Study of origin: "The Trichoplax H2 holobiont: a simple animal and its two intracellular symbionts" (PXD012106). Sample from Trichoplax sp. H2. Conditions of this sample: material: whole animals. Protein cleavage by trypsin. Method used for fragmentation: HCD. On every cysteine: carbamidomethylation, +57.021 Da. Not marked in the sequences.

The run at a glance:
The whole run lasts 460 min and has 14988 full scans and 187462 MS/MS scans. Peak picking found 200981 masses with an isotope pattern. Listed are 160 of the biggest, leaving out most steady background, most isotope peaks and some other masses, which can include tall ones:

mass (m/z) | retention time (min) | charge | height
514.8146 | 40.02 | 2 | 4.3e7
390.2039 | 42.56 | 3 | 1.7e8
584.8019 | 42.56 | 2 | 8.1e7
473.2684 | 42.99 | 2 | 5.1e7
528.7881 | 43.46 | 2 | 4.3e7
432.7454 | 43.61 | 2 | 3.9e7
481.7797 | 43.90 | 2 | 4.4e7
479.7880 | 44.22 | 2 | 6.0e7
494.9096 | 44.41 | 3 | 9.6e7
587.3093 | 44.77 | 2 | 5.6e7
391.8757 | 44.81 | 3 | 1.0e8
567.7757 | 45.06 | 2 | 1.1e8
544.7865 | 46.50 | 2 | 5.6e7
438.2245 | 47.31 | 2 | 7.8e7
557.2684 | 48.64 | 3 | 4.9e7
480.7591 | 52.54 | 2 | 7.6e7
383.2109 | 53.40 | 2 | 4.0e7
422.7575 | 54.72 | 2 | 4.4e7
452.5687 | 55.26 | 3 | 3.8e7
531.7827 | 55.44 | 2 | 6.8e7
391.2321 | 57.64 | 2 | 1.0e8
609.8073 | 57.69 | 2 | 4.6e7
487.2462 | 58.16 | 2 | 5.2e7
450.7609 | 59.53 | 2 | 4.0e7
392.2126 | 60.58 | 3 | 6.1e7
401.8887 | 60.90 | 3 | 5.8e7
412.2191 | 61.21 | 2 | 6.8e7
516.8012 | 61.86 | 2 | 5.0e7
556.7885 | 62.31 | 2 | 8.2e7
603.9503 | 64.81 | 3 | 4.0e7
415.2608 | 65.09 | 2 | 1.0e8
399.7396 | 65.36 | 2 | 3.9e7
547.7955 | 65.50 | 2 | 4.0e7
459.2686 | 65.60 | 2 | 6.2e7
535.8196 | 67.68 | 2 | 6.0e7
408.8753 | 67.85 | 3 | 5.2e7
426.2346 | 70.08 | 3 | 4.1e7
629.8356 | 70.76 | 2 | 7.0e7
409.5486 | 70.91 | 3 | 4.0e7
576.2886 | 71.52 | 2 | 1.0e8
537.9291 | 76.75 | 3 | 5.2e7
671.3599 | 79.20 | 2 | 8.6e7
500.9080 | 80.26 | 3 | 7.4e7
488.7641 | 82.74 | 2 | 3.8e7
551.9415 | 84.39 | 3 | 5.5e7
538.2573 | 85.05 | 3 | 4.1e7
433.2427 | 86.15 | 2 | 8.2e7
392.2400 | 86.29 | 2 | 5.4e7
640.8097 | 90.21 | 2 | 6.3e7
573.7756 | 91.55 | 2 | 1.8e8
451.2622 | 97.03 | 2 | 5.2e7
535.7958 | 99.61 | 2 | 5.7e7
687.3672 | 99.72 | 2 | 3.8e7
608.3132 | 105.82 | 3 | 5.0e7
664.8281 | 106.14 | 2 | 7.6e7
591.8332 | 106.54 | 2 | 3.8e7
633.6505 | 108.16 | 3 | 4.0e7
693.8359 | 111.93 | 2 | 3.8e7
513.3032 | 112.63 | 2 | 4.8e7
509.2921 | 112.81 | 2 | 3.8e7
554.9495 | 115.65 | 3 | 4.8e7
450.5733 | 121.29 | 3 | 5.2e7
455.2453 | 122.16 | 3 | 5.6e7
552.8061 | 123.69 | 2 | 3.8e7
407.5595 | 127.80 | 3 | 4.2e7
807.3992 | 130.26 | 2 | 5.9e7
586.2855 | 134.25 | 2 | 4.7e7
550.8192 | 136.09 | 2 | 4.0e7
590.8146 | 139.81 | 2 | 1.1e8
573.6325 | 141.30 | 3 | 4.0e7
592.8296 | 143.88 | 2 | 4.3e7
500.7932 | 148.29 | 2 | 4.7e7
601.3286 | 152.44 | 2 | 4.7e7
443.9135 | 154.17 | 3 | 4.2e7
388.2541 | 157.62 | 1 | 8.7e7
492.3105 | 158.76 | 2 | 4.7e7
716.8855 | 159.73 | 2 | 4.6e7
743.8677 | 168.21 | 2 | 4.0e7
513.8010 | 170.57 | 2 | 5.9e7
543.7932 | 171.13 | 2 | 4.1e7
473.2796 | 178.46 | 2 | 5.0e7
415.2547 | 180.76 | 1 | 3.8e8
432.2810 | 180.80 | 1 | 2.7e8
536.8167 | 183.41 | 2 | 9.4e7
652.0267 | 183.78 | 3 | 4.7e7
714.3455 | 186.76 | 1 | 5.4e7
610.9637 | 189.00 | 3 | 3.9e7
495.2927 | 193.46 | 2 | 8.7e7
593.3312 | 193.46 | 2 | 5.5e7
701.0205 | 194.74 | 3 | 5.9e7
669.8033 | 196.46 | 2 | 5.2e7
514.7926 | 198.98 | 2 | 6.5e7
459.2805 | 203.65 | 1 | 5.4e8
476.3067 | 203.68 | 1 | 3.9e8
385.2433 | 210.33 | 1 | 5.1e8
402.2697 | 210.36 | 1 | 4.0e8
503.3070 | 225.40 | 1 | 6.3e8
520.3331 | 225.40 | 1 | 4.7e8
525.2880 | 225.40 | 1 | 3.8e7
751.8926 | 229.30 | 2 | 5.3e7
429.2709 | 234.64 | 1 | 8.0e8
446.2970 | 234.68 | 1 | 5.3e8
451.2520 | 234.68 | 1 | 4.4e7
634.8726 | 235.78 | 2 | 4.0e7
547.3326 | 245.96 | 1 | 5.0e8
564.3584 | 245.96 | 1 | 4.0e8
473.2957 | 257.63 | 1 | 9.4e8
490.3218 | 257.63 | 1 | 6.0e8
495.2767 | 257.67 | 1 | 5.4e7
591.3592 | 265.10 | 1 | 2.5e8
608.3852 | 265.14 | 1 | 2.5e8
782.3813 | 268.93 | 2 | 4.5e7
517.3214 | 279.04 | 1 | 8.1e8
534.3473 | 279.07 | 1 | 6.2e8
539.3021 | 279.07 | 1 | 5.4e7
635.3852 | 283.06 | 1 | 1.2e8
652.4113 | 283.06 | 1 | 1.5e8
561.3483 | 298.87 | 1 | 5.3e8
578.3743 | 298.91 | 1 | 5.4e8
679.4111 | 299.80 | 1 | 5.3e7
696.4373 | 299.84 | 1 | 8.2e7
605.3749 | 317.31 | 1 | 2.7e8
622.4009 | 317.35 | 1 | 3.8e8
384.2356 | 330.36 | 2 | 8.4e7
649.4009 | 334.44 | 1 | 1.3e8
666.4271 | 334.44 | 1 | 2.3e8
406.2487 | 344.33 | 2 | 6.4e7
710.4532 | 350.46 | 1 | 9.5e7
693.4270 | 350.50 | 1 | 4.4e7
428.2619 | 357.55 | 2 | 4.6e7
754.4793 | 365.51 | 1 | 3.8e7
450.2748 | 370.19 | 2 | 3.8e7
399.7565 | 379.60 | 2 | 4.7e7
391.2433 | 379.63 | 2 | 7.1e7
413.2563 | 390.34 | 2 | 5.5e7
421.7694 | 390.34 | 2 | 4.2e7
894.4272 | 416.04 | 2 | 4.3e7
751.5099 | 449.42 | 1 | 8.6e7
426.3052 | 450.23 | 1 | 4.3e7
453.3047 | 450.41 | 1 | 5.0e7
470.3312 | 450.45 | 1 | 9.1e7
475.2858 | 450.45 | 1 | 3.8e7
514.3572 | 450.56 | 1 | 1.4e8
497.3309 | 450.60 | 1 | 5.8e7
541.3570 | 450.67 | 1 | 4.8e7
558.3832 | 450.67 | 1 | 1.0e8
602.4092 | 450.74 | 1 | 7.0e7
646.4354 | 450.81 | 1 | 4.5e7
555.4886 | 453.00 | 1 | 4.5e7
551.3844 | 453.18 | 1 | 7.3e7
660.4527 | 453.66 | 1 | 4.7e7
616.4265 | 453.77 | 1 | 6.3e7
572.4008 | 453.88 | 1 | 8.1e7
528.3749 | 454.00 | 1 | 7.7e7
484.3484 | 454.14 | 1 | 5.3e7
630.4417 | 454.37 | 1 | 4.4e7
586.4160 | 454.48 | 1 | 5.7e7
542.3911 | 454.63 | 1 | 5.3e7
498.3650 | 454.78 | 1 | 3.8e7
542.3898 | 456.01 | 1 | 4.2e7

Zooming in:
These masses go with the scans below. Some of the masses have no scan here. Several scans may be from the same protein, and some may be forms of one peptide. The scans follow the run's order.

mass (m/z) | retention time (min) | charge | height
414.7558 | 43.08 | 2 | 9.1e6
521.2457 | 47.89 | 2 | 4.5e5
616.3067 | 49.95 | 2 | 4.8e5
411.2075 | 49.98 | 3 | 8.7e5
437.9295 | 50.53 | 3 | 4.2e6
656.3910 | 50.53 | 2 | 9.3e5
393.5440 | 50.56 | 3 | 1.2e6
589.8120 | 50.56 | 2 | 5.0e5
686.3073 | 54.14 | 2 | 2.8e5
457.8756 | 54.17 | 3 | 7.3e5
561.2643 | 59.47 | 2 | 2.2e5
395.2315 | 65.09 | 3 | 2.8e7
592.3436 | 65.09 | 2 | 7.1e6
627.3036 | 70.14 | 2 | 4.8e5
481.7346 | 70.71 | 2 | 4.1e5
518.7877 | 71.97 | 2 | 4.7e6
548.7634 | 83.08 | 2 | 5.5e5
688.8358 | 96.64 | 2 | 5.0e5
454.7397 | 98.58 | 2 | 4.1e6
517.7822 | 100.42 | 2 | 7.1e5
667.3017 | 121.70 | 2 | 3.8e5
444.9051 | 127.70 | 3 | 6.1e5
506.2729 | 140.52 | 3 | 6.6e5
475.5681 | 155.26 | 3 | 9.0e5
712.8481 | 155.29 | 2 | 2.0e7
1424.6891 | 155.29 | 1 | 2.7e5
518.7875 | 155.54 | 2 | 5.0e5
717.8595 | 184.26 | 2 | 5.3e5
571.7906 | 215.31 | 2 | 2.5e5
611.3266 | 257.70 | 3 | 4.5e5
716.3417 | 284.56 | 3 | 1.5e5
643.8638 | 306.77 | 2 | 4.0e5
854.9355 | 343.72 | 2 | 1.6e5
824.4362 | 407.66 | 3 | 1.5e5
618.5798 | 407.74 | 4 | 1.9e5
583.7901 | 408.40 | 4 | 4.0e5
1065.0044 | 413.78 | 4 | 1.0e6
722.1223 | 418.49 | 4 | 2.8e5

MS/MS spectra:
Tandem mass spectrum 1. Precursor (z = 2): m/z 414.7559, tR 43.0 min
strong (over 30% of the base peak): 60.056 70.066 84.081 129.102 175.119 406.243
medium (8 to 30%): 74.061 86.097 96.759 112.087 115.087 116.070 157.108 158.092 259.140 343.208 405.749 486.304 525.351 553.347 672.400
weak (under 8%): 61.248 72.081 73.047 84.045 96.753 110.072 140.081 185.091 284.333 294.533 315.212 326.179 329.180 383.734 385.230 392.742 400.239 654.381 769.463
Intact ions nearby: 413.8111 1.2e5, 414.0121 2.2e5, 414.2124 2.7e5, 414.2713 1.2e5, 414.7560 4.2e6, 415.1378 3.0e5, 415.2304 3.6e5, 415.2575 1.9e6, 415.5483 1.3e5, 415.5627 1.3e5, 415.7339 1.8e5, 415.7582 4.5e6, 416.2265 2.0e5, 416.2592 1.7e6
Candidate: RSVPLTR 0.95
Protein: Large ribosomal subunit protein uL23 N-terminal domain-containing protein (TRIADDRAFT_36440, B3S688, Trichoplax adhaerens)
Annotation:
70.066	Imm-P
72.081	Imm-V
74.061	Imm-T
86.097	Imm-L/I
112.087	Imm-R-NH3
157.108	y1-H2O
158.092	y1-NH3
175.119	y1
259.140	y2-NH3
315.212	a3
326.179	b3-NH3
343.208	b3
405.749	precursor-H2O^2+
406.243	precursor-NH3^2+
486.304	y4
525.351	a5
553.347	b5
654.381	b6
672.400	y6

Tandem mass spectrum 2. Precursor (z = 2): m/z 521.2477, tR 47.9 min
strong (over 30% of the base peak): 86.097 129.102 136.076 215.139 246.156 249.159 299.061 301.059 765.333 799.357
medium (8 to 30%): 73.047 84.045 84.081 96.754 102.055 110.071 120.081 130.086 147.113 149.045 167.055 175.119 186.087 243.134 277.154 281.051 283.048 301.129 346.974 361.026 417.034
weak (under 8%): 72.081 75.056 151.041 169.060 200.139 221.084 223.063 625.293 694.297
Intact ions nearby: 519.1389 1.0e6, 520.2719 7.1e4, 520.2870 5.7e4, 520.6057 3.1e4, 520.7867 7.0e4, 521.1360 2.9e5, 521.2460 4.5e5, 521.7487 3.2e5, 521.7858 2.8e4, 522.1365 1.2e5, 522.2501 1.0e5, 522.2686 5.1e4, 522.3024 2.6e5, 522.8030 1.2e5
Candidate: LESSTYDAR 0.99
Protein: ODAD1 central coiled coil region domain-containing protein (TRIADDRAFT_53420, B3RP65, Trichoplax adhaerens)
Annotation:
84.045	Imm-E-H2O
86.097	Imm-L/I
102.055	Imm-E
136.076	Imm-Y
175.119	y1
215.139	a2
243.134	b2
246.156	y2
625.293	y5
799.357	y7

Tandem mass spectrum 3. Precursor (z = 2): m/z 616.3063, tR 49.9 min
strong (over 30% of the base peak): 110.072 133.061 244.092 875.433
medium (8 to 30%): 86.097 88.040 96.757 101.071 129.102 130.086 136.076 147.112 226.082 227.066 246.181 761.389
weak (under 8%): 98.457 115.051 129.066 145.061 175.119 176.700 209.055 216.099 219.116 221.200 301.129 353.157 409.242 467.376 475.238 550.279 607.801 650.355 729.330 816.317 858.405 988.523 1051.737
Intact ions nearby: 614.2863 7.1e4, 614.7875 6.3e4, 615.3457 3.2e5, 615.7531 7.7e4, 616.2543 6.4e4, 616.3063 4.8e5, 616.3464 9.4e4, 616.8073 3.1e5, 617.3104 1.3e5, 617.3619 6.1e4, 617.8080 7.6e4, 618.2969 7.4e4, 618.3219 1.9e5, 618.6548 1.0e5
Candidate: DQINSQHYVK 0.99
Protein: Matrin-type domain-containing protein (TRIADDRAFT_25606, B3RXQ8, Trichoplax adhaerens)
Annotation:
86.097	Imm-L/I
88.040	a1
101.071	Imm-Q
110.072	Imm-H
129.102	y1-H2O
130.086	y1-NH3
136.076	Imm-Y
147.112	y1
216.099	a2
226.082	b2-H2O
227.066	b2-NH3
244.092	b2
246.181	y2
301.129	HY internal
353.157	SQH internal
409.242	y3
550.279	y9-NH3^2+
607.801	precursor-NH3^2+
761.389	y6
858.405	y7-NH3
875.433	y7
988.523	y8

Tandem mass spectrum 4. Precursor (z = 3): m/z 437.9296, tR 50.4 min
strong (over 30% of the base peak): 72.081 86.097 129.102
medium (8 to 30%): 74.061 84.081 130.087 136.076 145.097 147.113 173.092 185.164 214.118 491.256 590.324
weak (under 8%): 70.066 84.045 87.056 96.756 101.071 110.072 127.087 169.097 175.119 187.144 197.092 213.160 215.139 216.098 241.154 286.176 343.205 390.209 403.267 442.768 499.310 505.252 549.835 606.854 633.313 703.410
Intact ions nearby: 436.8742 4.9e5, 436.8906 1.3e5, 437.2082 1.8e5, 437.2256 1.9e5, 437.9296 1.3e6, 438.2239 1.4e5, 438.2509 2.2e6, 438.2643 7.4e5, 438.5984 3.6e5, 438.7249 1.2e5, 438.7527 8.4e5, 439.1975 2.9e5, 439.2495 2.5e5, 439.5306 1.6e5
Candidate: VNTLIRPDGAKK 0.99
Protein: Large ribosomal subunit protein uL23 N-terminal domain-containing protein (TRIADDRAFT_36440, B3S688, Trichoplax adhaerens)
Annotation:
70.066	Imm-P
72.081	Imm-V
74.061	y1^2+
84.081	Imm-K-NH3
86.097	Imm-L/I
87.056	Imm-N
129.102	y1-H2O
130.087	y1-NH3
147.113	y1
187.144	TL-CO internal
197.092	b2-NH3
214.118	b2
215.139	TL internal
216.098	NT internal
403.267	y4
442.768	y8^2+
499.310	y9^2+
549.835	y10^2+
606.854	y11^2+

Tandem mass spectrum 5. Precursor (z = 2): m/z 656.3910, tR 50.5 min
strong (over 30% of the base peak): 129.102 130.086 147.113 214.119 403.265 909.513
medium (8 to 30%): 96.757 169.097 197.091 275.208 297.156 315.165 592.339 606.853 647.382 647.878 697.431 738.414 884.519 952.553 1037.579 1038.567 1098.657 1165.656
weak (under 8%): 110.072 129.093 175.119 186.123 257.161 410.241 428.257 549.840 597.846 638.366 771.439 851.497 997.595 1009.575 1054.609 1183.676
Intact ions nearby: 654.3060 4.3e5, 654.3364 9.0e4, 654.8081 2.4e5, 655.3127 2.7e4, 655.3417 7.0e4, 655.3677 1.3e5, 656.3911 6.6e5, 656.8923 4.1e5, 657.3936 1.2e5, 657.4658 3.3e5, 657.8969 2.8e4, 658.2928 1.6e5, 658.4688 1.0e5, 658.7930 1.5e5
The same neutral mass as scan 4, at another charge and at about the same time. Shared peaks include scan 4's b2, y1, y4, y10^2+ and y11^2+.
Candidate: VNTLIRPDGAKK 0.99
Protein: Large ribosomal subunit protein uL23 N-terminal domain-containing protein (TRIADDRAFT_36440, B3S688, Trichoplax adhaerens)
Annotation:
129.102	y1-H2O
130.086	y1-NH3
147.113	y1
186.123	a2
197.091	b2-NH3
214.119	b2
257.161	GAK internal
275.208	y2
297.156	b3-H2O
315.165	b3
403.265	y4
410.241	b4-H2O
428.257	b4
549.840	y10^2+
597.846	y11-H2O^2+
606.853	y11^2+
647.382	precursor-H2O^2+
647.878	precursor-NH3^2+
697.431	b6
771.439	y7
884.519	y8
909.513	b8
997.595	y9
1009.575	a10
1037.579	b10
1098.657	y10
1165.656	b11

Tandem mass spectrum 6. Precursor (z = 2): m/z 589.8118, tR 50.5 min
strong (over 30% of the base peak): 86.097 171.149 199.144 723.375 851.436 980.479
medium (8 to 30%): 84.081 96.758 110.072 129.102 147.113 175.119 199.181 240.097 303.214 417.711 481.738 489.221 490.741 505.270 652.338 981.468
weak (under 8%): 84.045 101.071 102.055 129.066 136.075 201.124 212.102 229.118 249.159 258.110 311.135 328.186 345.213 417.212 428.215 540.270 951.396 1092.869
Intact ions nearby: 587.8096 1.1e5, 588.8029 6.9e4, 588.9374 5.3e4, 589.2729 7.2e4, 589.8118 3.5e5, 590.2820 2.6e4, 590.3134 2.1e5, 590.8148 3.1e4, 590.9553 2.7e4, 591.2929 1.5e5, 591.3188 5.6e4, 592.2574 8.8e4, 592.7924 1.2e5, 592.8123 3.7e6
Candidate: VVEQAFSDRK 0.99
Protein: ODAD1 central coiled coil region domain-containing protein (TRIADDRAFT_53420, B3RP65, Trichoplax adhaerens)
Annotation:
84.045	Imm-E-H2O
84.081	Imm-K-NH3
101.071	Imm-Q
102.055	Imm-E
129.102	y1-H2O
147.113	y1
171.149	a2
199.144	b2
201.124	VE-CO internal
229.118	VE internal
240.097	EQ-H2O internal
258.110	EQ internal
303.214	y2
328.186	b3
417.212	y7-H2O^2+
417.711	y7-NH3^2+
428.215	VEQA internal
481.738	y8-H2O^2+
490.741	y8^2+
505.270	y4
540.270	y9^2+
652.338	y5
723.375	y6
851.436	y7
980.479	y8

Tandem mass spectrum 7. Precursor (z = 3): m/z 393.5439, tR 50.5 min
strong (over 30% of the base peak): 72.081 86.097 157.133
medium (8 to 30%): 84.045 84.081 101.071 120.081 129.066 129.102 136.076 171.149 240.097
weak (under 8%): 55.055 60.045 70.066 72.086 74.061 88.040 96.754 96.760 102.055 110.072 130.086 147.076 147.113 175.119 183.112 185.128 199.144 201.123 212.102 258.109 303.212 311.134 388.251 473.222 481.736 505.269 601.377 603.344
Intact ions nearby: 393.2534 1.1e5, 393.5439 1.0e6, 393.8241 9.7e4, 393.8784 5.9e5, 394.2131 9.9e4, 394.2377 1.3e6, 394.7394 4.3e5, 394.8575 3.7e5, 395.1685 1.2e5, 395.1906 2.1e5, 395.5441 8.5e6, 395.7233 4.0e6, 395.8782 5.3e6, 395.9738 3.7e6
Same neutral mass as scan 6, at another charge and at about the same time. Shared peaks include that scan's b2, y1, y2 and y4.
Candidate: VVEQAFSDRK 0.90
Protein: ODAD1 central coiled coil region domain-containing protein (TRIADDRAFT_53420, B3RP65, Trichoplax adhaerens)
Annotation:
60.045	Imm-S
72.081	Imm-V
74.061	y1^2+
84.045	Imm-E-H2O
84.081	Imm-K-NH3
88.040	Imm-D
101.071	Imm-Q
102.055	Imm-E
120.081	Imm-F
129.102	y1-H2O
130.086	y1-NH3
147.113	y1
171.149	a2
199.144	b2
240.097	EQ-H2O internal
258.109	EQ internal
303.212	y2
481.736	y8-H2O^2+
505.269	y4

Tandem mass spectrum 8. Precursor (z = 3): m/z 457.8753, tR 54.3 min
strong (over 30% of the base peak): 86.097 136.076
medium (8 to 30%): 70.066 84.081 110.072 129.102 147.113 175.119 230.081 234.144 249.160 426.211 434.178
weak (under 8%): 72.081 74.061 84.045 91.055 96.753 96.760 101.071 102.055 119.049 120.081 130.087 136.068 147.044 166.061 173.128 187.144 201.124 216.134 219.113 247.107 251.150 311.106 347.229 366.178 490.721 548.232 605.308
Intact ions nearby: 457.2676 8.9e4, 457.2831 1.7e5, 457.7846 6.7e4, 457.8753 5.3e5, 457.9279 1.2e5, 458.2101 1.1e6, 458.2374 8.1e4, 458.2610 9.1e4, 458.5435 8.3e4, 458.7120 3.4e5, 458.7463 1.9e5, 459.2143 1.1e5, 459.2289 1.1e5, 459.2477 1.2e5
Candidate: YLDLHECHER 0.90
Protein: Matrin-type domain-containing protein (TRIADDRAFT_25606, B3RXQ8, Trichoplax adhaerens)
Annotation:
84.045	Imm-E-H2O
86.097	Imm-L/I
102.055	Imm-E
110.072	Imm-H
136.076	Imm-Y
175.119	y1
249.160	a2
251.150	LH internal
366.178	DLH internal
434.178	y6^2+
490.721	y7^2+
548.232	y8^2+

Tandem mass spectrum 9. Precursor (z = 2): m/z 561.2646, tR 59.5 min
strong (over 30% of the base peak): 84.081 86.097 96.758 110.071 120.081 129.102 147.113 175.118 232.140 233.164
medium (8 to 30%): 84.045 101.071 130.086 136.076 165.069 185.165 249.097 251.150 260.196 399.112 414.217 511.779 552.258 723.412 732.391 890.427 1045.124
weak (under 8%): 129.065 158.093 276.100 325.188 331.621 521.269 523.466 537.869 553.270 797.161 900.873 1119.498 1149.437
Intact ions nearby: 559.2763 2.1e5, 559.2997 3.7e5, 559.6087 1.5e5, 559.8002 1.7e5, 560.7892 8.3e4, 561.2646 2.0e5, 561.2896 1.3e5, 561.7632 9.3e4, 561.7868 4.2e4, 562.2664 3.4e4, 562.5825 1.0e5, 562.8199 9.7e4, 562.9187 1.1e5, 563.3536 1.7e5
Candidate: none found

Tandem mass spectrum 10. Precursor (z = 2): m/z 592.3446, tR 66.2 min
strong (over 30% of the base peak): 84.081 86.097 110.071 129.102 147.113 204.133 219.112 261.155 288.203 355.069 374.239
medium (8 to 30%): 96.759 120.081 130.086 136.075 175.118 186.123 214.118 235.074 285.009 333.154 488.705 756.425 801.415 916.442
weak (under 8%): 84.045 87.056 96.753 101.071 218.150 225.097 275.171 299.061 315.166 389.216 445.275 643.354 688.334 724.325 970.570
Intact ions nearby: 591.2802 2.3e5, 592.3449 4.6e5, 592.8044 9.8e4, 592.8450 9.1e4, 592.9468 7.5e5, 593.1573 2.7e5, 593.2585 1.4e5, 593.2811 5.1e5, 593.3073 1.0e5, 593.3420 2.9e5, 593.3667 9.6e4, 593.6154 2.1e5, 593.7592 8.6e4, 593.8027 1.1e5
Against scan 4, the neutral mass is about 128.09 Da lighter. Shared peaks include scan 4's b2 and y1. Shifted by that mass: that scan's y4 to 275.171 (y3 here).
Candidate: VNTLIRPDGAK 0.99
Protein: Large ribosomal subunit protein uL23 N-terminal domain-containing protein (TRIADDRAFT_36440, B3S688, Trichoplax adhaerens)
Annotation:
84.081	Imm-K-NH3
86.097	Imm-L/I
87.056	Imm-N
129.102	y1-H2O
130.086	y1-NH3
147.113	y1
186.123	a2
214.118	b2
218.150	y2
275.171	y3
315.166	b3
643.354	y6
970.570	y9

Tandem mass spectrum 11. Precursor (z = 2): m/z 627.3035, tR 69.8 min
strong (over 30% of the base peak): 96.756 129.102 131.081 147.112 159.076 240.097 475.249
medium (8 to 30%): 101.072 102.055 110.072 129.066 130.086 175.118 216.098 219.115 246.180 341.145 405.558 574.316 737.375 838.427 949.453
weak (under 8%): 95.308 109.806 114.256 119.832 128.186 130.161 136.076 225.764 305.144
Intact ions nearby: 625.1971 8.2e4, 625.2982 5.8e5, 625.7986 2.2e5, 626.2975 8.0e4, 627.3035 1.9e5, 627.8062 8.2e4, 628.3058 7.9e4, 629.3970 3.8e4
Candidate: SAEQTYVDNVK 0.99
Protein: Expressed protein (TRIADDRAFT_63958, B3RYB6, Trichoplax adhaerens)
Annotation:
101.072	Imm-Q
102.055	Imm-E
129.102	y1-H2O
130.086	y1-NH3
131.081	a2
136.076	Imm-Y
147.112	y1
159.076	b2
246.180	y2
475.249	y4
574.316	y5
737.375	y6
838.427	y7
949.453	y8-NH3

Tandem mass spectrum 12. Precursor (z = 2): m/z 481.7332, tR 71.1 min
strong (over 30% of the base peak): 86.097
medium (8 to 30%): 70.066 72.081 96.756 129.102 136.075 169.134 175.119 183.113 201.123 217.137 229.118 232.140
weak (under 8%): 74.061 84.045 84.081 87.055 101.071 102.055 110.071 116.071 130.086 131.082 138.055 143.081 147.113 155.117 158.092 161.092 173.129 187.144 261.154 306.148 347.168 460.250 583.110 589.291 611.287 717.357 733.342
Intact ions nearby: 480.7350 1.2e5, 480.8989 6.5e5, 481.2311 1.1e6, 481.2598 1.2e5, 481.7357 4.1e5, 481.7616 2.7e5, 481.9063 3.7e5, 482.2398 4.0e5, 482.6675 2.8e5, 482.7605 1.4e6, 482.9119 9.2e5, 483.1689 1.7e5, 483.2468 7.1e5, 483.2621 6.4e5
Candidate: LDGSELDGR selected as M+1 0.90
Protein: RRM domain-containing protein (TRIADDRAFT_57615, B3RZY1, Trichoplax adhaerens)
Annotation:
84.045	Imm-E-H2O
86.097	Imm-L/I
102.055	Imm-E
158.092	y1-NH3
175.119	y1
201.123	a2
229.118	b2
232.140	y2
347.168	y3
460.250	y4
589.291	y5
733.342	y7

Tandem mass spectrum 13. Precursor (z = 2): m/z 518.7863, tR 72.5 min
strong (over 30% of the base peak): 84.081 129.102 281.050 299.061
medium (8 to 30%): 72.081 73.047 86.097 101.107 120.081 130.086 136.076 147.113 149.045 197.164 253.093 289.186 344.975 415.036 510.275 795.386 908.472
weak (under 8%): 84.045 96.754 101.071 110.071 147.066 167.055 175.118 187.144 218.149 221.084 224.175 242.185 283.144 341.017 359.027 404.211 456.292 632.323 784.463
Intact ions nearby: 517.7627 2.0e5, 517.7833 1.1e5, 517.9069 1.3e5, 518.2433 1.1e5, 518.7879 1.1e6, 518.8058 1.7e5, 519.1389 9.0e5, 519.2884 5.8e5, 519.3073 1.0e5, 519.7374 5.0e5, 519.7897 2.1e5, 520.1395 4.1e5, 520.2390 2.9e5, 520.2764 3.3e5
Candidate: KLYDIDAAK 0.99
Protein: Large ribosomal subunit protein uL23 N-terminal domain-containing protein (TRIADDRAFT_36440, B3S688, Trichoplax adhaerens)
Annotation:
84.081	Imm-K-NH3
86.097	Imm-L/I
101.107	a1
129.102	y1-H2O
130.086	y1-NH3
136.076	Imm-Y
147.113	y1
218.149	y2
224.175	b2-H2O
242.185	b2
289.186	y3
404.211	y4
510.275	precursor-NH3^2+
632.323	y6
795.386	y7
908.472	y8

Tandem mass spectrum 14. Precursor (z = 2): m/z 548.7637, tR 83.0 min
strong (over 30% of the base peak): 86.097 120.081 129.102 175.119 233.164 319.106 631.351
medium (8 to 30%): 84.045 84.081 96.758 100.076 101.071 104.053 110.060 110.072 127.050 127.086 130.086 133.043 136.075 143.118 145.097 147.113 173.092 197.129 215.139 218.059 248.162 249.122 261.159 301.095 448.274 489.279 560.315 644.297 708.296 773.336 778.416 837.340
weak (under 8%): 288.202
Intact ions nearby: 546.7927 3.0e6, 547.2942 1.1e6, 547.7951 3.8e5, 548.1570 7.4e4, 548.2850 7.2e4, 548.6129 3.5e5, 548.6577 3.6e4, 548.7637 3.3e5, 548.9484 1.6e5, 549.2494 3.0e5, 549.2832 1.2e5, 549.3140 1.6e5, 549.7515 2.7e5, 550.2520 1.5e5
Candidate: CGTFAASNLR 0.99
Protein: Dynein axonemal assembly factor 10 (TRIADDRAFT_30155, B3S6K8, Trichoplax adhaerens)
Annotation:
86.097	Imm-L/I
120.081	Imm-F
133.043	a1
175.119	y1
218.059	b2
249.122	TF internal
288.202	y2
301.095	b3-H2O
319.106	b3
489.279	y4
560.315	y5
631.351	y6
778.416	y7

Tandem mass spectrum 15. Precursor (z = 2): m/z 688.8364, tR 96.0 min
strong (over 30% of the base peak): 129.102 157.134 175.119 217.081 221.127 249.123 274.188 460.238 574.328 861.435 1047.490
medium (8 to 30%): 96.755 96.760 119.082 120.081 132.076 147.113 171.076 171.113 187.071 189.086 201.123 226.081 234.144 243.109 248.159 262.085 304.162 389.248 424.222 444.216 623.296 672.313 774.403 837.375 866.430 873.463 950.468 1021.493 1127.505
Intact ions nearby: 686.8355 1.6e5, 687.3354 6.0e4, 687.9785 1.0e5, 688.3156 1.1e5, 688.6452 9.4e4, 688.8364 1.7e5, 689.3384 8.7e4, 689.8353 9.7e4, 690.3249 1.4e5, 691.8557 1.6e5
Candidate: TDLGESAEGQTLR 0.99
Protein: ODAD1 central coiled coil region domain-containing protein (TRIADDRAFT_53420, B3RP65, Trichoplax adhaerens)
Annotation:
175.119	y1
189.086	a2
217.081	b2
389.248	y3
574.328	y5
774.403	y7
861.435	y8
1047.490	y10

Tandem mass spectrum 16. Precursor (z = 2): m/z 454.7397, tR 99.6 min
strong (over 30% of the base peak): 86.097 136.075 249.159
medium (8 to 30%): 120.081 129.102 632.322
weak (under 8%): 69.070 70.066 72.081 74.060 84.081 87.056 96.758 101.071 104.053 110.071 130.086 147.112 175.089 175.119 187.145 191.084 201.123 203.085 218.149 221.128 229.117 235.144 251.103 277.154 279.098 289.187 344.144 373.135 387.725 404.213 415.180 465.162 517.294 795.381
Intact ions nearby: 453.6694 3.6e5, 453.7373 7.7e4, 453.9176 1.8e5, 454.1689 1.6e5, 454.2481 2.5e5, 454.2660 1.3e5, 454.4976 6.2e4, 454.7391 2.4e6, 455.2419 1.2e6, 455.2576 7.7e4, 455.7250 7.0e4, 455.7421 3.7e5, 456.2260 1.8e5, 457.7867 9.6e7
Compared with scan 13, this peptide measures about 128.09 Da lighter. The peaks in common include that scan's y1, y2, y3, y4, y6 and y7.
Candidate: LYDIDAAK 0.99
Protein: Large ribosomal subunit protein uL23 N-terminal domain-containing protein (TRIADDRAFT_36440, B3S688, Trichoplax adhaerens)
Annotation:
84.081	Imm-K-NH3
86.097	Imm-L/I
129.102	y1-H2O
130.086	y1-NH3
136.075	Imm-Y
147.112	y1
201.123	y2-NH3
218.149	y2
229.117	DI internal
249.159	a2
251.103	YD-CO internal
277.154	b2
279.098	YD internal
289.187	y3
344.144	DID internal
404.213	y4
415.180	DIDA internal
517.294	y5
632.322	y6
795.381	y7

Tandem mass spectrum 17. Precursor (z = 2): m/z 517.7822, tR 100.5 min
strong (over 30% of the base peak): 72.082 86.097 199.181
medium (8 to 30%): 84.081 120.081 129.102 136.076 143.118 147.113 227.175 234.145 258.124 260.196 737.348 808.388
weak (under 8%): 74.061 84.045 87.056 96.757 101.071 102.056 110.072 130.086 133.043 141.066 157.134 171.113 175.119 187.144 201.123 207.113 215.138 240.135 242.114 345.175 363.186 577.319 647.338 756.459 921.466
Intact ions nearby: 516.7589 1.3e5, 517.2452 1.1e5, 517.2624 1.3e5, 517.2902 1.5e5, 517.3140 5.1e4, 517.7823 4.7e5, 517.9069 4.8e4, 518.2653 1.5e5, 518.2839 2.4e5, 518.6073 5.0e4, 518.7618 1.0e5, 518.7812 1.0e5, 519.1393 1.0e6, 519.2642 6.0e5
Candidate: LLACTLESK 0.99
Protein: Dynein axonemal assembly factor 10 (TRIADDRAFT_30155, B3S6K8, Trichoplax adhaerens)
Annotation:
74.061	Imm-T
84.045	Imm-E-H2O
84.081	Imm-K-NH3
86.097	Imm-L/I
102.056	Imm-E
129.102	y1-H2O
130.086	y1-NH3
133.043	Imm-C(cam)
147.113	y1
187.144	TL-CO internal
199.181	a2
215.138	TL internal
227.175	b2
234.145	y2
345.175	y3-H2O
363.186	y3
577.319	y5
737.348	y6
808.388	y7
921.466	y8

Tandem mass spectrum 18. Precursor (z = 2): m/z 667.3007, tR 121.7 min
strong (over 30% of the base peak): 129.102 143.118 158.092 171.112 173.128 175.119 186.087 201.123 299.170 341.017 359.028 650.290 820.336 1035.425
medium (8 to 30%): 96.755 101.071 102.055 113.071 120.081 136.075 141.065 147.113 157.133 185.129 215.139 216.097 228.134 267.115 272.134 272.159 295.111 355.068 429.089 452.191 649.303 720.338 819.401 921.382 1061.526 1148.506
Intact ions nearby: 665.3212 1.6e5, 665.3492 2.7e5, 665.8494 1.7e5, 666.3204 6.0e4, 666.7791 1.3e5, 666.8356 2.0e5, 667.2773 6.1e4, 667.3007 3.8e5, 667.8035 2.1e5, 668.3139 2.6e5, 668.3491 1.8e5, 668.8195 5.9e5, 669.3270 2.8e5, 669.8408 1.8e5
Candidate: NAINTPSWCDR 0.99
Protein: phosphatidylinositol-3,4,5-trisphosphate 5-phosphatase (TRIADDRAFT_60195, B3S7K1, Trichoplax adhaerens)
Annotation:
158.092	a2
175.119	y1
186.087	b2
272.134	y2-H2O
299.170	b3
452.191	y7-H2O^2+
820.336	y6
921.382	y7
1035.425	y8
1148.506	y9

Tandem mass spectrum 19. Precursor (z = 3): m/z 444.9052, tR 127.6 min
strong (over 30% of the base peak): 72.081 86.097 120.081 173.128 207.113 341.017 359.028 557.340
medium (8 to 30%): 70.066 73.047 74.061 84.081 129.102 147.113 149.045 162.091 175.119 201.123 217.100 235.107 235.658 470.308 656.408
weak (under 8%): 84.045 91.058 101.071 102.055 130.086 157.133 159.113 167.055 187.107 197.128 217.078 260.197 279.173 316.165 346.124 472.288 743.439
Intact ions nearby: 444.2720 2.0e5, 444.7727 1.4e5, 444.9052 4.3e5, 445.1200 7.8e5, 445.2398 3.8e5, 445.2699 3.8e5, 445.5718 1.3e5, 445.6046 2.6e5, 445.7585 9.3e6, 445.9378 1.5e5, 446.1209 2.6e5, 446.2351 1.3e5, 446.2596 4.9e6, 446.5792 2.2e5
Candidate: TVTDEIEELKR 0.60
Protein: ODAD1 central coiled coil region domain-containing protein (TRIADDRAFT_53420, B3RP65, Trichoplax adhaerens), if the peptide is right
Annotation:
72.081	Imm-V
74.061	a1
84.045	Imm-E-H2O
84.081	Imm-K-NH3
86.097	Imm-L/I
102.055	Imm-E
173.128	a2
175.119	y1
201.123	b2
346.124	TDE internal
Probably mixed in: FSVSPVVR/2 at m/z 445.76, with b2 235.107, y4 470.308, y5 557.340, y6 656.408, y7 743.439

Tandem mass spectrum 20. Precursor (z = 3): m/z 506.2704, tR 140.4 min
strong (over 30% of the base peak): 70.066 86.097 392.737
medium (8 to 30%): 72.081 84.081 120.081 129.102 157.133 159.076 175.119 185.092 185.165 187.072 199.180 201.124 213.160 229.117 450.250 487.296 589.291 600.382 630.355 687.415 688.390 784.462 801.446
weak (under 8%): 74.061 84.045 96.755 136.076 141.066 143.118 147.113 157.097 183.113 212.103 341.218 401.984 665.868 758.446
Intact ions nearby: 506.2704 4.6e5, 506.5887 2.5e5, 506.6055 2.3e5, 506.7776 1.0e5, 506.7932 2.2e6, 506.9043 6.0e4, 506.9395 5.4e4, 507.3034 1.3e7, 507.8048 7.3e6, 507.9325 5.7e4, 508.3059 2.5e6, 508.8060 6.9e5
Candidate: DATGVSDIKEVVQR 0.90
Protein: ODAD1 central coiled coil region domain-containing protein (TRIADDRAFT_53420, B3RP65, Trichoplax adhaerens)
Annotation:
72.081	Imm-V
74.061	Imm-T
84.045	Imm-E-H2O
84.081	Imm-K-NH3
86.097	Imm-L/I
159.076	a2
175.119	y1
187.072	b2
630.355	y5
665.868	y12^2+
758.446	y6

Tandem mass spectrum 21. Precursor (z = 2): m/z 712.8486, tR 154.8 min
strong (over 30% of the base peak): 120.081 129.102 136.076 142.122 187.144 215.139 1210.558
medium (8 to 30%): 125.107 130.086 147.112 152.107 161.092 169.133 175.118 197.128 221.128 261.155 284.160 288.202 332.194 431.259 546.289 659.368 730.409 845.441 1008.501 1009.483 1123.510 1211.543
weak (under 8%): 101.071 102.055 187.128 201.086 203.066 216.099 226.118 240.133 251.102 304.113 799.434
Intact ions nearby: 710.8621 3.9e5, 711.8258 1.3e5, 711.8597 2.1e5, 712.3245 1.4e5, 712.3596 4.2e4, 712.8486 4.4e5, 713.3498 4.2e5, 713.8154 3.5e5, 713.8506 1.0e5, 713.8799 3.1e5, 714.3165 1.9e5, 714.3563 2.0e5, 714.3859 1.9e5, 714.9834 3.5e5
Candidate: LTSDYDALDVANK 0.99
Protein: Large ribosomal subunit protein uL23 N-terminal domain-containing protein (TRIADDRAFT_36440, B3S688, Trichoplax adhaerens)
Annotation:
129.102	y1-H2O
130.086	y1-NH3
136.076	Imm-Y
147.112	y1
187.144	a2
197.128	b2-H2O
203.066	SD internal
215.139	b2
261.155	y2
284.160	b3-H2O
304.113	TSD internal
332.194	y3
431.259	y4
546.289	y5
659.368	y6
730.409	y7
845.441	y8
1008.501	y9
1123.510	y10
1210.558	y11

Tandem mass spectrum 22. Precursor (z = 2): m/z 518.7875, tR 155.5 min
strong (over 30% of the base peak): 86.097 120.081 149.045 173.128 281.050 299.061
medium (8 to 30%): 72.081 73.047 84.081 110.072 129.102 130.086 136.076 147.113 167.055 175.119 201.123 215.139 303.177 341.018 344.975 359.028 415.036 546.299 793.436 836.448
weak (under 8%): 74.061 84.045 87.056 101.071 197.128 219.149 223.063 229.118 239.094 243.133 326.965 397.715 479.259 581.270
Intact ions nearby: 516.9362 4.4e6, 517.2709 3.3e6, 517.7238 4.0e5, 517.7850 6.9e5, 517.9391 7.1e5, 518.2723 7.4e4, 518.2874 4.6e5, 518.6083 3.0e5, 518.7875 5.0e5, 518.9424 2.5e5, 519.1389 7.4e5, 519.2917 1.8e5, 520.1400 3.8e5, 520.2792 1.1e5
Candidate: SLDQYGIIK 0.90
Protein: Large ribosomal subunit protein uL23 N-terminal domain-containing protein (TRIADDRAFT_36440, B3S688, Trichoplax adhaerens)
Annotation:
84.045	Imm-Q-NH3
84.081	Imm-K-NH3
86.097	Imm-L/I
101.071	Imm-Q
129.102	y1-H2O
130.086	y1-NH3
136.076	Imm-Y
147.113	y1
173.128	a2
201.123	b2
836.448	y7

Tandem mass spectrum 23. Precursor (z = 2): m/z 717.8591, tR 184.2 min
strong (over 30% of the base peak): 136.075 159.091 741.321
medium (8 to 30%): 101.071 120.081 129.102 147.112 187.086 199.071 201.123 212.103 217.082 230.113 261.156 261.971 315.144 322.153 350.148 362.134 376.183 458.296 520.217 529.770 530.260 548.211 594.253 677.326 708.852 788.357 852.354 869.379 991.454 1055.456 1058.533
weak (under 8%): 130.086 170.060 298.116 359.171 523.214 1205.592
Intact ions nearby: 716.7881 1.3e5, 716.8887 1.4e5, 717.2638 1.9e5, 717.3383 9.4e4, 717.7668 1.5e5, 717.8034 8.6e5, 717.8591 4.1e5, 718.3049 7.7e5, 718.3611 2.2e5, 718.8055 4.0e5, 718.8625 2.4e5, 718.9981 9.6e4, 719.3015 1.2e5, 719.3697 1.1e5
Candidate: QTFPNELDTLEK 0.90
Protein: ODAD1 central coiled coil region domain-containing protein (TRIADDRAFT_53420, B3RP65, Trichoplax adhaerens)
Annotation:
101.071	a1
120.081	Imm-F
129.102	y1-H2O
130.086	y1-NH3
147.112	y1
212.103	b2-H2O
230.113	b2
359.171	b3-H2O
529.770	y9^2+
708.852	precursor-H2O^2+
1058.533	y9
1205.592	y10
Probably mixed in: ESYWQFAM[Oxidation]DGGK/2 at m/z 717.80, with b2 217.082, y3 261.156, y4 376.183, y5 523.214, y6 594.253, y7 741.321, y8 869.379, y9 1055.456

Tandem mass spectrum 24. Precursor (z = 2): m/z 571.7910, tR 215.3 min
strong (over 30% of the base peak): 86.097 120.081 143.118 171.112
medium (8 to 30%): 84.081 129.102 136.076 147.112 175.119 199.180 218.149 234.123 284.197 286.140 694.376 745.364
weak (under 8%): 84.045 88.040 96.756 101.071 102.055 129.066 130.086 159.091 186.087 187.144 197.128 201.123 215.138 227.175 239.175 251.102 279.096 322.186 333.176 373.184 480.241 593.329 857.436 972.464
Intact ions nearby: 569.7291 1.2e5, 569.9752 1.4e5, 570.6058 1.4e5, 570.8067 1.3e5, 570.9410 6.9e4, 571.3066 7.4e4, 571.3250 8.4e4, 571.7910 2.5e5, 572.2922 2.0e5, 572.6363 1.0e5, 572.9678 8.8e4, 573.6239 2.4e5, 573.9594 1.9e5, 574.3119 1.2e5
Candidate: GLDYTLFDAK 0.99
Protein: Dynein axonemal assembly factor 10 (TRIADDRAFT_30155, B3S6K8, Trichoplax adhaerens)
Annotation:
84.081	Imm-K-NH3
86.097	Imm-L/I
88.040	Imm-D
120.081	Imm-F
129.102	y1-H2O
130.086	y1-NH3
136.076	Imm-Y
143.118	a2
147.112	y1
171.112	b2
187.144	TL-CO internal
197.128	TL-H2O internal
201.123	y2-NH3
215.138	TL internal
218.149	y2
251.102	DY-CO internal
279.096	DY internal
286.140	b3
333.176	y3
480.241	y4
593.329	y5
694.376	y6
857.436	y7
972.464	y8

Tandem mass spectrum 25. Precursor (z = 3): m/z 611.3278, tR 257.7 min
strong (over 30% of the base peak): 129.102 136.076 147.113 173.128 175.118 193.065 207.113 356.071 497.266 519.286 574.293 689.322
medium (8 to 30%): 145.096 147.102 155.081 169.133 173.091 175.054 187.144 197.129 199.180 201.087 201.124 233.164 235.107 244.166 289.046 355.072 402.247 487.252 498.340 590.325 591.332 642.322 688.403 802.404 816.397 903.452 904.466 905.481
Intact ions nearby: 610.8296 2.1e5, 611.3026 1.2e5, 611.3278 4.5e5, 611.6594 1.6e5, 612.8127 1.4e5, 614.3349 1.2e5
Candidate: unassigned

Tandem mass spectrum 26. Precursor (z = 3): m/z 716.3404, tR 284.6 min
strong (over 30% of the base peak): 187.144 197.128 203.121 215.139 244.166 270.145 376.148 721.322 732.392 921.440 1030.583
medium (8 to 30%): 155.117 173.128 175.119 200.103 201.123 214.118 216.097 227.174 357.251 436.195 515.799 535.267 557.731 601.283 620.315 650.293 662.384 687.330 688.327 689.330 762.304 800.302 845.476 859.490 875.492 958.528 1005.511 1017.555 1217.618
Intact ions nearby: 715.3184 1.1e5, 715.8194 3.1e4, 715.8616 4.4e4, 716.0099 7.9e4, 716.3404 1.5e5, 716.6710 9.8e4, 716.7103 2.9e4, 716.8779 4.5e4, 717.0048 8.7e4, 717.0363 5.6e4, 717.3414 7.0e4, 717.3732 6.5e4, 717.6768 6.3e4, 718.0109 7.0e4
Candidate: unidentified

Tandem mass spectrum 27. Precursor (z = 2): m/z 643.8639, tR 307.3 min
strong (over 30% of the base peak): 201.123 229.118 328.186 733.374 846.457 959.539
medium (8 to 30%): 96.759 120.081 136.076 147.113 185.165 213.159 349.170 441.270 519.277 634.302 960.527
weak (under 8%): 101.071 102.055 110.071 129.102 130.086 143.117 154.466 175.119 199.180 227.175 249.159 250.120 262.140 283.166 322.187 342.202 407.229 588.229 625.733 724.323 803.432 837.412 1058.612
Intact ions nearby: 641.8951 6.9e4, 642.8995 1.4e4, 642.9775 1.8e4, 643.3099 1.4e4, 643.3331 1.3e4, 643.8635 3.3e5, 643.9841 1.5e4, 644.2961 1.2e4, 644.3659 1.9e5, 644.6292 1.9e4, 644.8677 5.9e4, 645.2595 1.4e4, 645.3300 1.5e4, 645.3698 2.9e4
Candidate: not identified

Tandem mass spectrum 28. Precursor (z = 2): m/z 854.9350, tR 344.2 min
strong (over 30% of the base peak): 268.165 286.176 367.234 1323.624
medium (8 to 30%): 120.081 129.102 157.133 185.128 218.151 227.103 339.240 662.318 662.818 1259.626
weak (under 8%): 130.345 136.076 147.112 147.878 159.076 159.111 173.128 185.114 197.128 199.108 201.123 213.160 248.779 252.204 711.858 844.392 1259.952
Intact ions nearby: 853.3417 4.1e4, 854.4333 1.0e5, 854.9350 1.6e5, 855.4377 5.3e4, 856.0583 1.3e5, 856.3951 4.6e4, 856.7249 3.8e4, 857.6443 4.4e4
Candidate: no peptide assigned

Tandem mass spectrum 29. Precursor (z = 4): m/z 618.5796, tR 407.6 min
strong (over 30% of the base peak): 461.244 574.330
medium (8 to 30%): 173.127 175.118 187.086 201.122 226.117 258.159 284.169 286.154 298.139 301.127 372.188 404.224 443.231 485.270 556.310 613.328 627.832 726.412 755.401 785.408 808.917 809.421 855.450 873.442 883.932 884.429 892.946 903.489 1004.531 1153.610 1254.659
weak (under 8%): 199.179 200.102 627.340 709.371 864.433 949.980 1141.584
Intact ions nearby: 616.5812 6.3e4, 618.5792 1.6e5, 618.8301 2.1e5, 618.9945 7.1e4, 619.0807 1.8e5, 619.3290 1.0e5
Candidate: NKEIAGLEAQIYHTSELLGTQR 0.99
Protein: Matrin-type domain-containing protein (TRIADDRAFT_25606, B3RXQ8, Trichoplax adhaerens)
Annotation:
175.118	y1
200.102	AQ internal
226.117	b2-NH3
286.154	y2-NH3
301.127	YH internal
372.188	b3
404.224	y3
443.231	y4-H2O
461.244	y4
485.270	b4
556.310	b5
574.330	y5
613.328	b6
709.371	y12^2+
726.412	b7
808.917	y14^2+
809.421	y14^2+ isotope
855.450	b8
864.433	y15-H2O^2+
873.442	y15^2+
883.932	b16-H2O^2+
884.429	b16-NH3^2+
892.946	b16^2+
903.489	y8
949.980	y17-NH3^2+
1004.531	y9
1141.584	y10

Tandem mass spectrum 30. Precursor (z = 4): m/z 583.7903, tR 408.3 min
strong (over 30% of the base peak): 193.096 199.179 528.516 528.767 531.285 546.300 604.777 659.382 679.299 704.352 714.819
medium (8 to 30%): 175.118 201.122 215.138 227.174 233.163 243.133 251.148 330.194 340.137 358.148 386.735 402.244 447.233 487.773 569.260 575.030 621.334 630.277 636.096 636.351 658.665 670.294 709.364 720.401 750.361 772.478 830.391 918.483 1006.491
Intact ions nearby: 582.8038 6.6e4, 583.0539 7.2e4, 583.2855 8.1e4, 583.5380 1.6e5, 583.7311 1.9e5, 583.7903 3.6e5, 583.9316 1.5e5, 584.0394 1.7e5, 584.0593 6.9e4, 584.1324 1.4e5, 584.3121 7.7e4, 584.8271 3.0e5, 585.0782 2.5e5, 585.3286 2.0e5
Candidate: GYHEELERVEDAMIKENLR selected as M+1 0.99
Protein: Matrin-type domain-containing protein (TRIADDRAFT_25606, B3RXQ8, Trichoplax adhaerens)
Annotation:
175.118	y1
193.096	a2
215.138	EL-CO internal
243.133	EL internal
330.194	y5^2+
340.137	b3-H2O
358.148	b3
386.735	y6^2+
402.244	y3
487.773	y8^2+
528.516	y17^4+
528.767	y17^4+ isotope
531.285	y4
658.665	y16^3+
659.382	y5
670.294	b11-H2O^2+
679.299	b11^2+
704.352	y17^3+
714.819	b12^2+

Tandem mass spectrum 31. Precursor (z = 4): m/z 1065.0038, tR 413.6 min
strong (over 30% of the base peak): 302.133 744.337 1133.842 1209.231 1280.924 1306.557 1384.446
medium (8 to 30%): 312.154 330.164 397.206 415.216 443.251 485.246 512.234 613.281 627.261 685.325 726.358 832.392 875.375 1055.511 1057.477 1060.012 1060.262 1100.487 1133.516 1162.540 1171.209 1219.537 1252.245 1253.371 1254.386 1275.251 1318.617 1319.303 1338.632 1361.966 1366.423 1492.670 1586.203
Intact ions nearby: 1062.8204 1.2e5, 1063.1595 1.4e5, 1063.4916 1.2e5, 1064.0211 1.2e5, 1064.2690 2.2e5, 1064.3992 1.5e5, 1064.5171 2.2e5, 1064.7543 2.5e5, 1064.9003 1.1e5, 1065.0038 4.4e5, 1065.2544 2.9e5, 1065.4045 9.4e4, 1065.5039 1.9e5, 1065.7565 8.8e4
Candidate: ATEISELLVESYEDGDELRKEEVQSVSGSNEFAEFYR selected as M+2 0.90
Protein: Matrin-type domain-containing protein (TRIADDRAFT_25606, B3RXQ8, Trichoplax adhaerens)
Annotation:
302.133	b3
312.154	EIS-H2O internal
330.164	EIS internal
397.206	b4-H2O
415.216	b4
443.251	ISEL internal
485.246	y3
613.281	b6-H2O
685.325	y5
726.358	b7-H2O
832.392	y6
1057.477	y27^3+
1060.012	precursor-H2O^4+
1060.262	precursor-NH3^4+
1100.487	y28^3+
1133.516	y29^3+
1133.842	y29^3+ isotope
1171.209	y30^3+
1219.537	y10
1280.924	y33^3+
1306.557	y11
1318.617	y34^3+
1338.632	y23^2+
1492.670	y13

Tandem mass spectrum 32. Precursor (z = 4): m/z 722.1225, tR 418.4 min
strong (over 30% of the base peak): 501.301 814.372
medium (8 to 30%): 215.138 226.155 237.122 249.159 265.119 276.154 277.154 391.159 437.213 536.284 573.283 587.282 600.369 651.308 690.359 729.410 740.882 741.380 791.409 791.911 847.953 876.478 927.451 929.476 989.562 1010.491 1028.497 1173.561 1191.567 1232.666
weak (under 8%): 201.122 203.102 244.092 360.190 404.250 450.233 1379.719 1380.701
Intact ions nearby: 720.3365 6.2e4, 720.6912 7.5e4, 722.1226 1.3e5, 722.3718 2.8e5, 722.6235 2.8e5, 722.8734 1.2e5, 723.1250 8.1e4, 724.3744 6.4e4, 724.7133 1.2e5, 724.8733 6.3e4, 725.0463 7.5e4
Candidate: GLEHVDYLTYITTFDQLFEVPKEK 0.99
Protein: Matrin-type domain-containing protein (TRIADDRAFT_25606, B3RXQ8, Trichoplax adhaerens)
Annotation:
203.102	TT internal
215.138	LT internal
226.155	PK internal
237.122	TY-CO internal
244.092	DQ internal
249.159	YL-CO internal
265.119	TY internal
276.154	y2
277.154	YL internal
391.159	FDQ internal
404.250	y3
437.213	b4
501.301	y4
536.284	b5
587.282	b10-H2O^2+
600.369	y5
651.308	b6
690.359	y11^2+
729.410	y6
740.882	y12^2+
741.380	y12^2+ isotope
791.409	y13^2+
791.911	y13^2+ isotope
814.372	b7
847.953	y14^2+
876.478	y7
927.451	b8
929.476	y15^2+
989.562	y8
1010.491	b9-H2O
1028.497	b9
1173.561	b10-H2O
1191.567	b10
1379.719	y11

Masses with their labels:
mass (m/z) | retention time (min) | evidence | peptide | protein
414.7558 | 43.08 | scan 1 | RSVPLTR | Large ribosomal subunit protein uL23 N-terminal domain-containing protein (B3S688)
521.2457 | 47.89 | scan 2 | LESSTYDAR | ODAD1 central coiled coil region domain-containing protein (B3RP65)
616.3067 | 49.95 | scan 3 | DQINSQHYVK | Matrin-type domain-containing protein (B3RXQ8)
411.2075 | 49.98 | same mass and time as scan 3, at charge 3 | DQINSQHYVK | Matrin-type domain-containing protein (B3RXQ8)
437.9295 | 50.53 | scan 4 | VNTLIRPDGAKK | Large ribosomal subunit protein uL23 N-terminal domain-containing protein (B3S688)
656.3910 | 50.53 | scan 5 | VNTLIRPDGAKK | Large ribosomal subunit protein uL23 N-terminal domain-containing protein (B3S688)
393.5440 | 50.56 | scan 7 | VVEQAFSDRK | ODAD1 central coiled coil region domain-containing protein (B3RP65)
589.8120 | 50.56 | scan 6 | VVEQAFSDRK | ODAD1 central coiled coil region domain-containing protein (B3RP65)
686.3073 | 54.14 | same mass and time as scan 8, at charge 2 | YLDLHECHER | Matrin-type domain-containing protein (B3RXQ8)
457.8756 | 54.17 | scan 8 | YLDLHECHER | Matrin-type domain-containing protein (B3RXQ8)
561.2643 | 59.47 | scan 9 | unknown | -
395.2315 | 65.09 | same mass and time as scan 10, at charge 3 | VNTLIRPDGAK | Large ribosomal subunit protein uL23 N-terminal domain-containing protein (B3S688)
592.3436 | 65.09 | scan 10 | VNTLIRPDGAK | Large ribosomal subunit protein uL23 N-terminal domain-containing protein (B3S688)
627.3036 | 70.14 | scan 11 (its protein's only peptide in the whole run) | SAEQTYVDNVK | Expressed protein (B3RYB6) (rests on one peptide)
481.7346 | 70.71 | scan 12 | LDGSELDGR selected as M+1 | RRM domain-containing protein (B3RZY1)
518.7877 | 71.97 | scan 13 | KLYDIDAAK | Large ribosomal subunit protein uL23 N-terminal domain-containing protein (B3S688)
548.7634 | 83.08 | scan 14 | CGTFAASNLR | Dynein axonemal assembly factor 10 (B3S6K8)
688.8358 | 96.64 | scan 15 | TDLGESAEGQTLR | ODAD1 central coiled coil region domain-containing protein (B3RP65)
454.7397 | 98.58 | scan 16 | LYDIDAAK | Large ribosomal subunit protein uL23 N-terminal domain-containing protein (B3S688)
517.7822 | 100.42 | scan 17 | LLACTLESK | Dynein axonemal assembly factor 10 (B3S6K8)
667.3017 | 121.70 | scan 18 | NAINTPSWCDR | phosphatidylinositol-3,4,5-trisphosphate 5-phosphatase (B3S7K1)
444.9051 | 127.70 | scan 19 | TVTDEIEELKR (uncertain) | ODAD1 central coiled coil region domain-containing protein (B3RP65), if the peptide is right
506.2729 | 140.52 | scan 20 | DATGVSDIKEVVQR | ODAD1 central coiled coil region domain-containing protein (B3RP65)
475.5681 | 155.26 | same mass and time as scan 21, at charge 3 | LTSDYDALDVANK | Large ribosomal subunit protein uL23 N-terminal domain-containing protein (B3S688)
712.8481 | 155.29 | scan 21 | LTSDYDALDVANK | Large ribosomal subunit protein uL23 N-terminal domain-containing protein (B3S688)
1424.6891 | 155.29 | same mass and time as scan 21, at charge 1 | LTSDYDALDVANK | Large ribosomal subunit protein uL23 N-terminal domain-containing protein (B3S688)
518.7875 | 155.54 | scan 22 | SLDQYGIIK | Large ribosomal subunit protein uL23 N-terminal domain-containing protein (B3S688)
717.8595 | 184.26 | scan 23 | QTFPNELDTLEK | ODAD1 central coiled coil region domain-containing protein (B3RP65)
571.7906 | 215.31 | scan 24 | GLDYTLFDAK | Dynein axonemal assembly factor 10 (B3S6K8)
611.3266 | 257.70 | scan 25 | unknown | -
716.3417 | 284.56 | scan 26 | unknown | -
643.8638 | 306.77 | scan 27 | unknown | -
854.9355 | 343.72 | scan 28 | unknown | -
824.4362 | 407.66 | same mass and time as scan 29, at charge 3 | NKEIAGLEAQIYHTSELLGTQR | Matrin-type domain-containing protein (B3RXQ8)
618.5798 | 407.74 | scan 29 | NKEIAGLEAQIYHTSELLGTQR | Matrin-type domain-containing protein (B3RXQ8)
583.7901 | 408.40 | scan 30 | GYHEELERVEDAMIKENLR selected as M+1 | Matrin-type domain-containing protein (B3RXQ8)
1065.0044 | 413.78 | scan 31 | ATEISELLVESYEDGDELRKEEVQSVSGSNEFAEFYR selected as M+2 | Matrin-type domain-containing protein (B3RXQ8)
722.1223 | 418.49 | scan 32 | GLEHVDYLTYITTFDQLFEVPKEK | Matrin-type domain-containing protein (B3RXQ8)

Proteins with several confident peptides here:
- Scans 1, 4, 5, 10, 13, 16, 21 and 22: 7 peptides of Large ribosomal subunit protein uL23 N-terminal domain-containing protein (TRIADDRAFT_36440, B3S688, Trichoplax adhaerens). These scans cover residues 59-74, 111-131 and 136-148 of its 152 residues.
- Scans 2, 6, 7, 15, 20 and 23: 5 peptides of ODAD1 central coiled coil region domain-containing protein (TRIADDRAFT_53420, B3RP65, Trichoplax adhaerens). These scans cover residues 63-72, 135-147, 182-193, 226-234 and 302-315 of its 540 residues. Scan 19 may belong here too.
- Scans 3, 8, 29, 30, 31 and 32: 6 peptides of Matrin-type domain-containing protein (TRIADDRAFT_25606, B3RXQ8, Trichoplax adhaerens). These scans cover residues 10-28, 35-44, 50-86, 139-148, 154-177 and 317-338 of its 503 residues.
- Scans 14, 17 and 24: 3 peptides of Dynein axonemal assembly factor 10 (TRIADDRAFT_30155, B3S6K8, Trichoplax adhaerens). These scans cover residues 13-22, 67-76 and 224-232 of its 354 residues.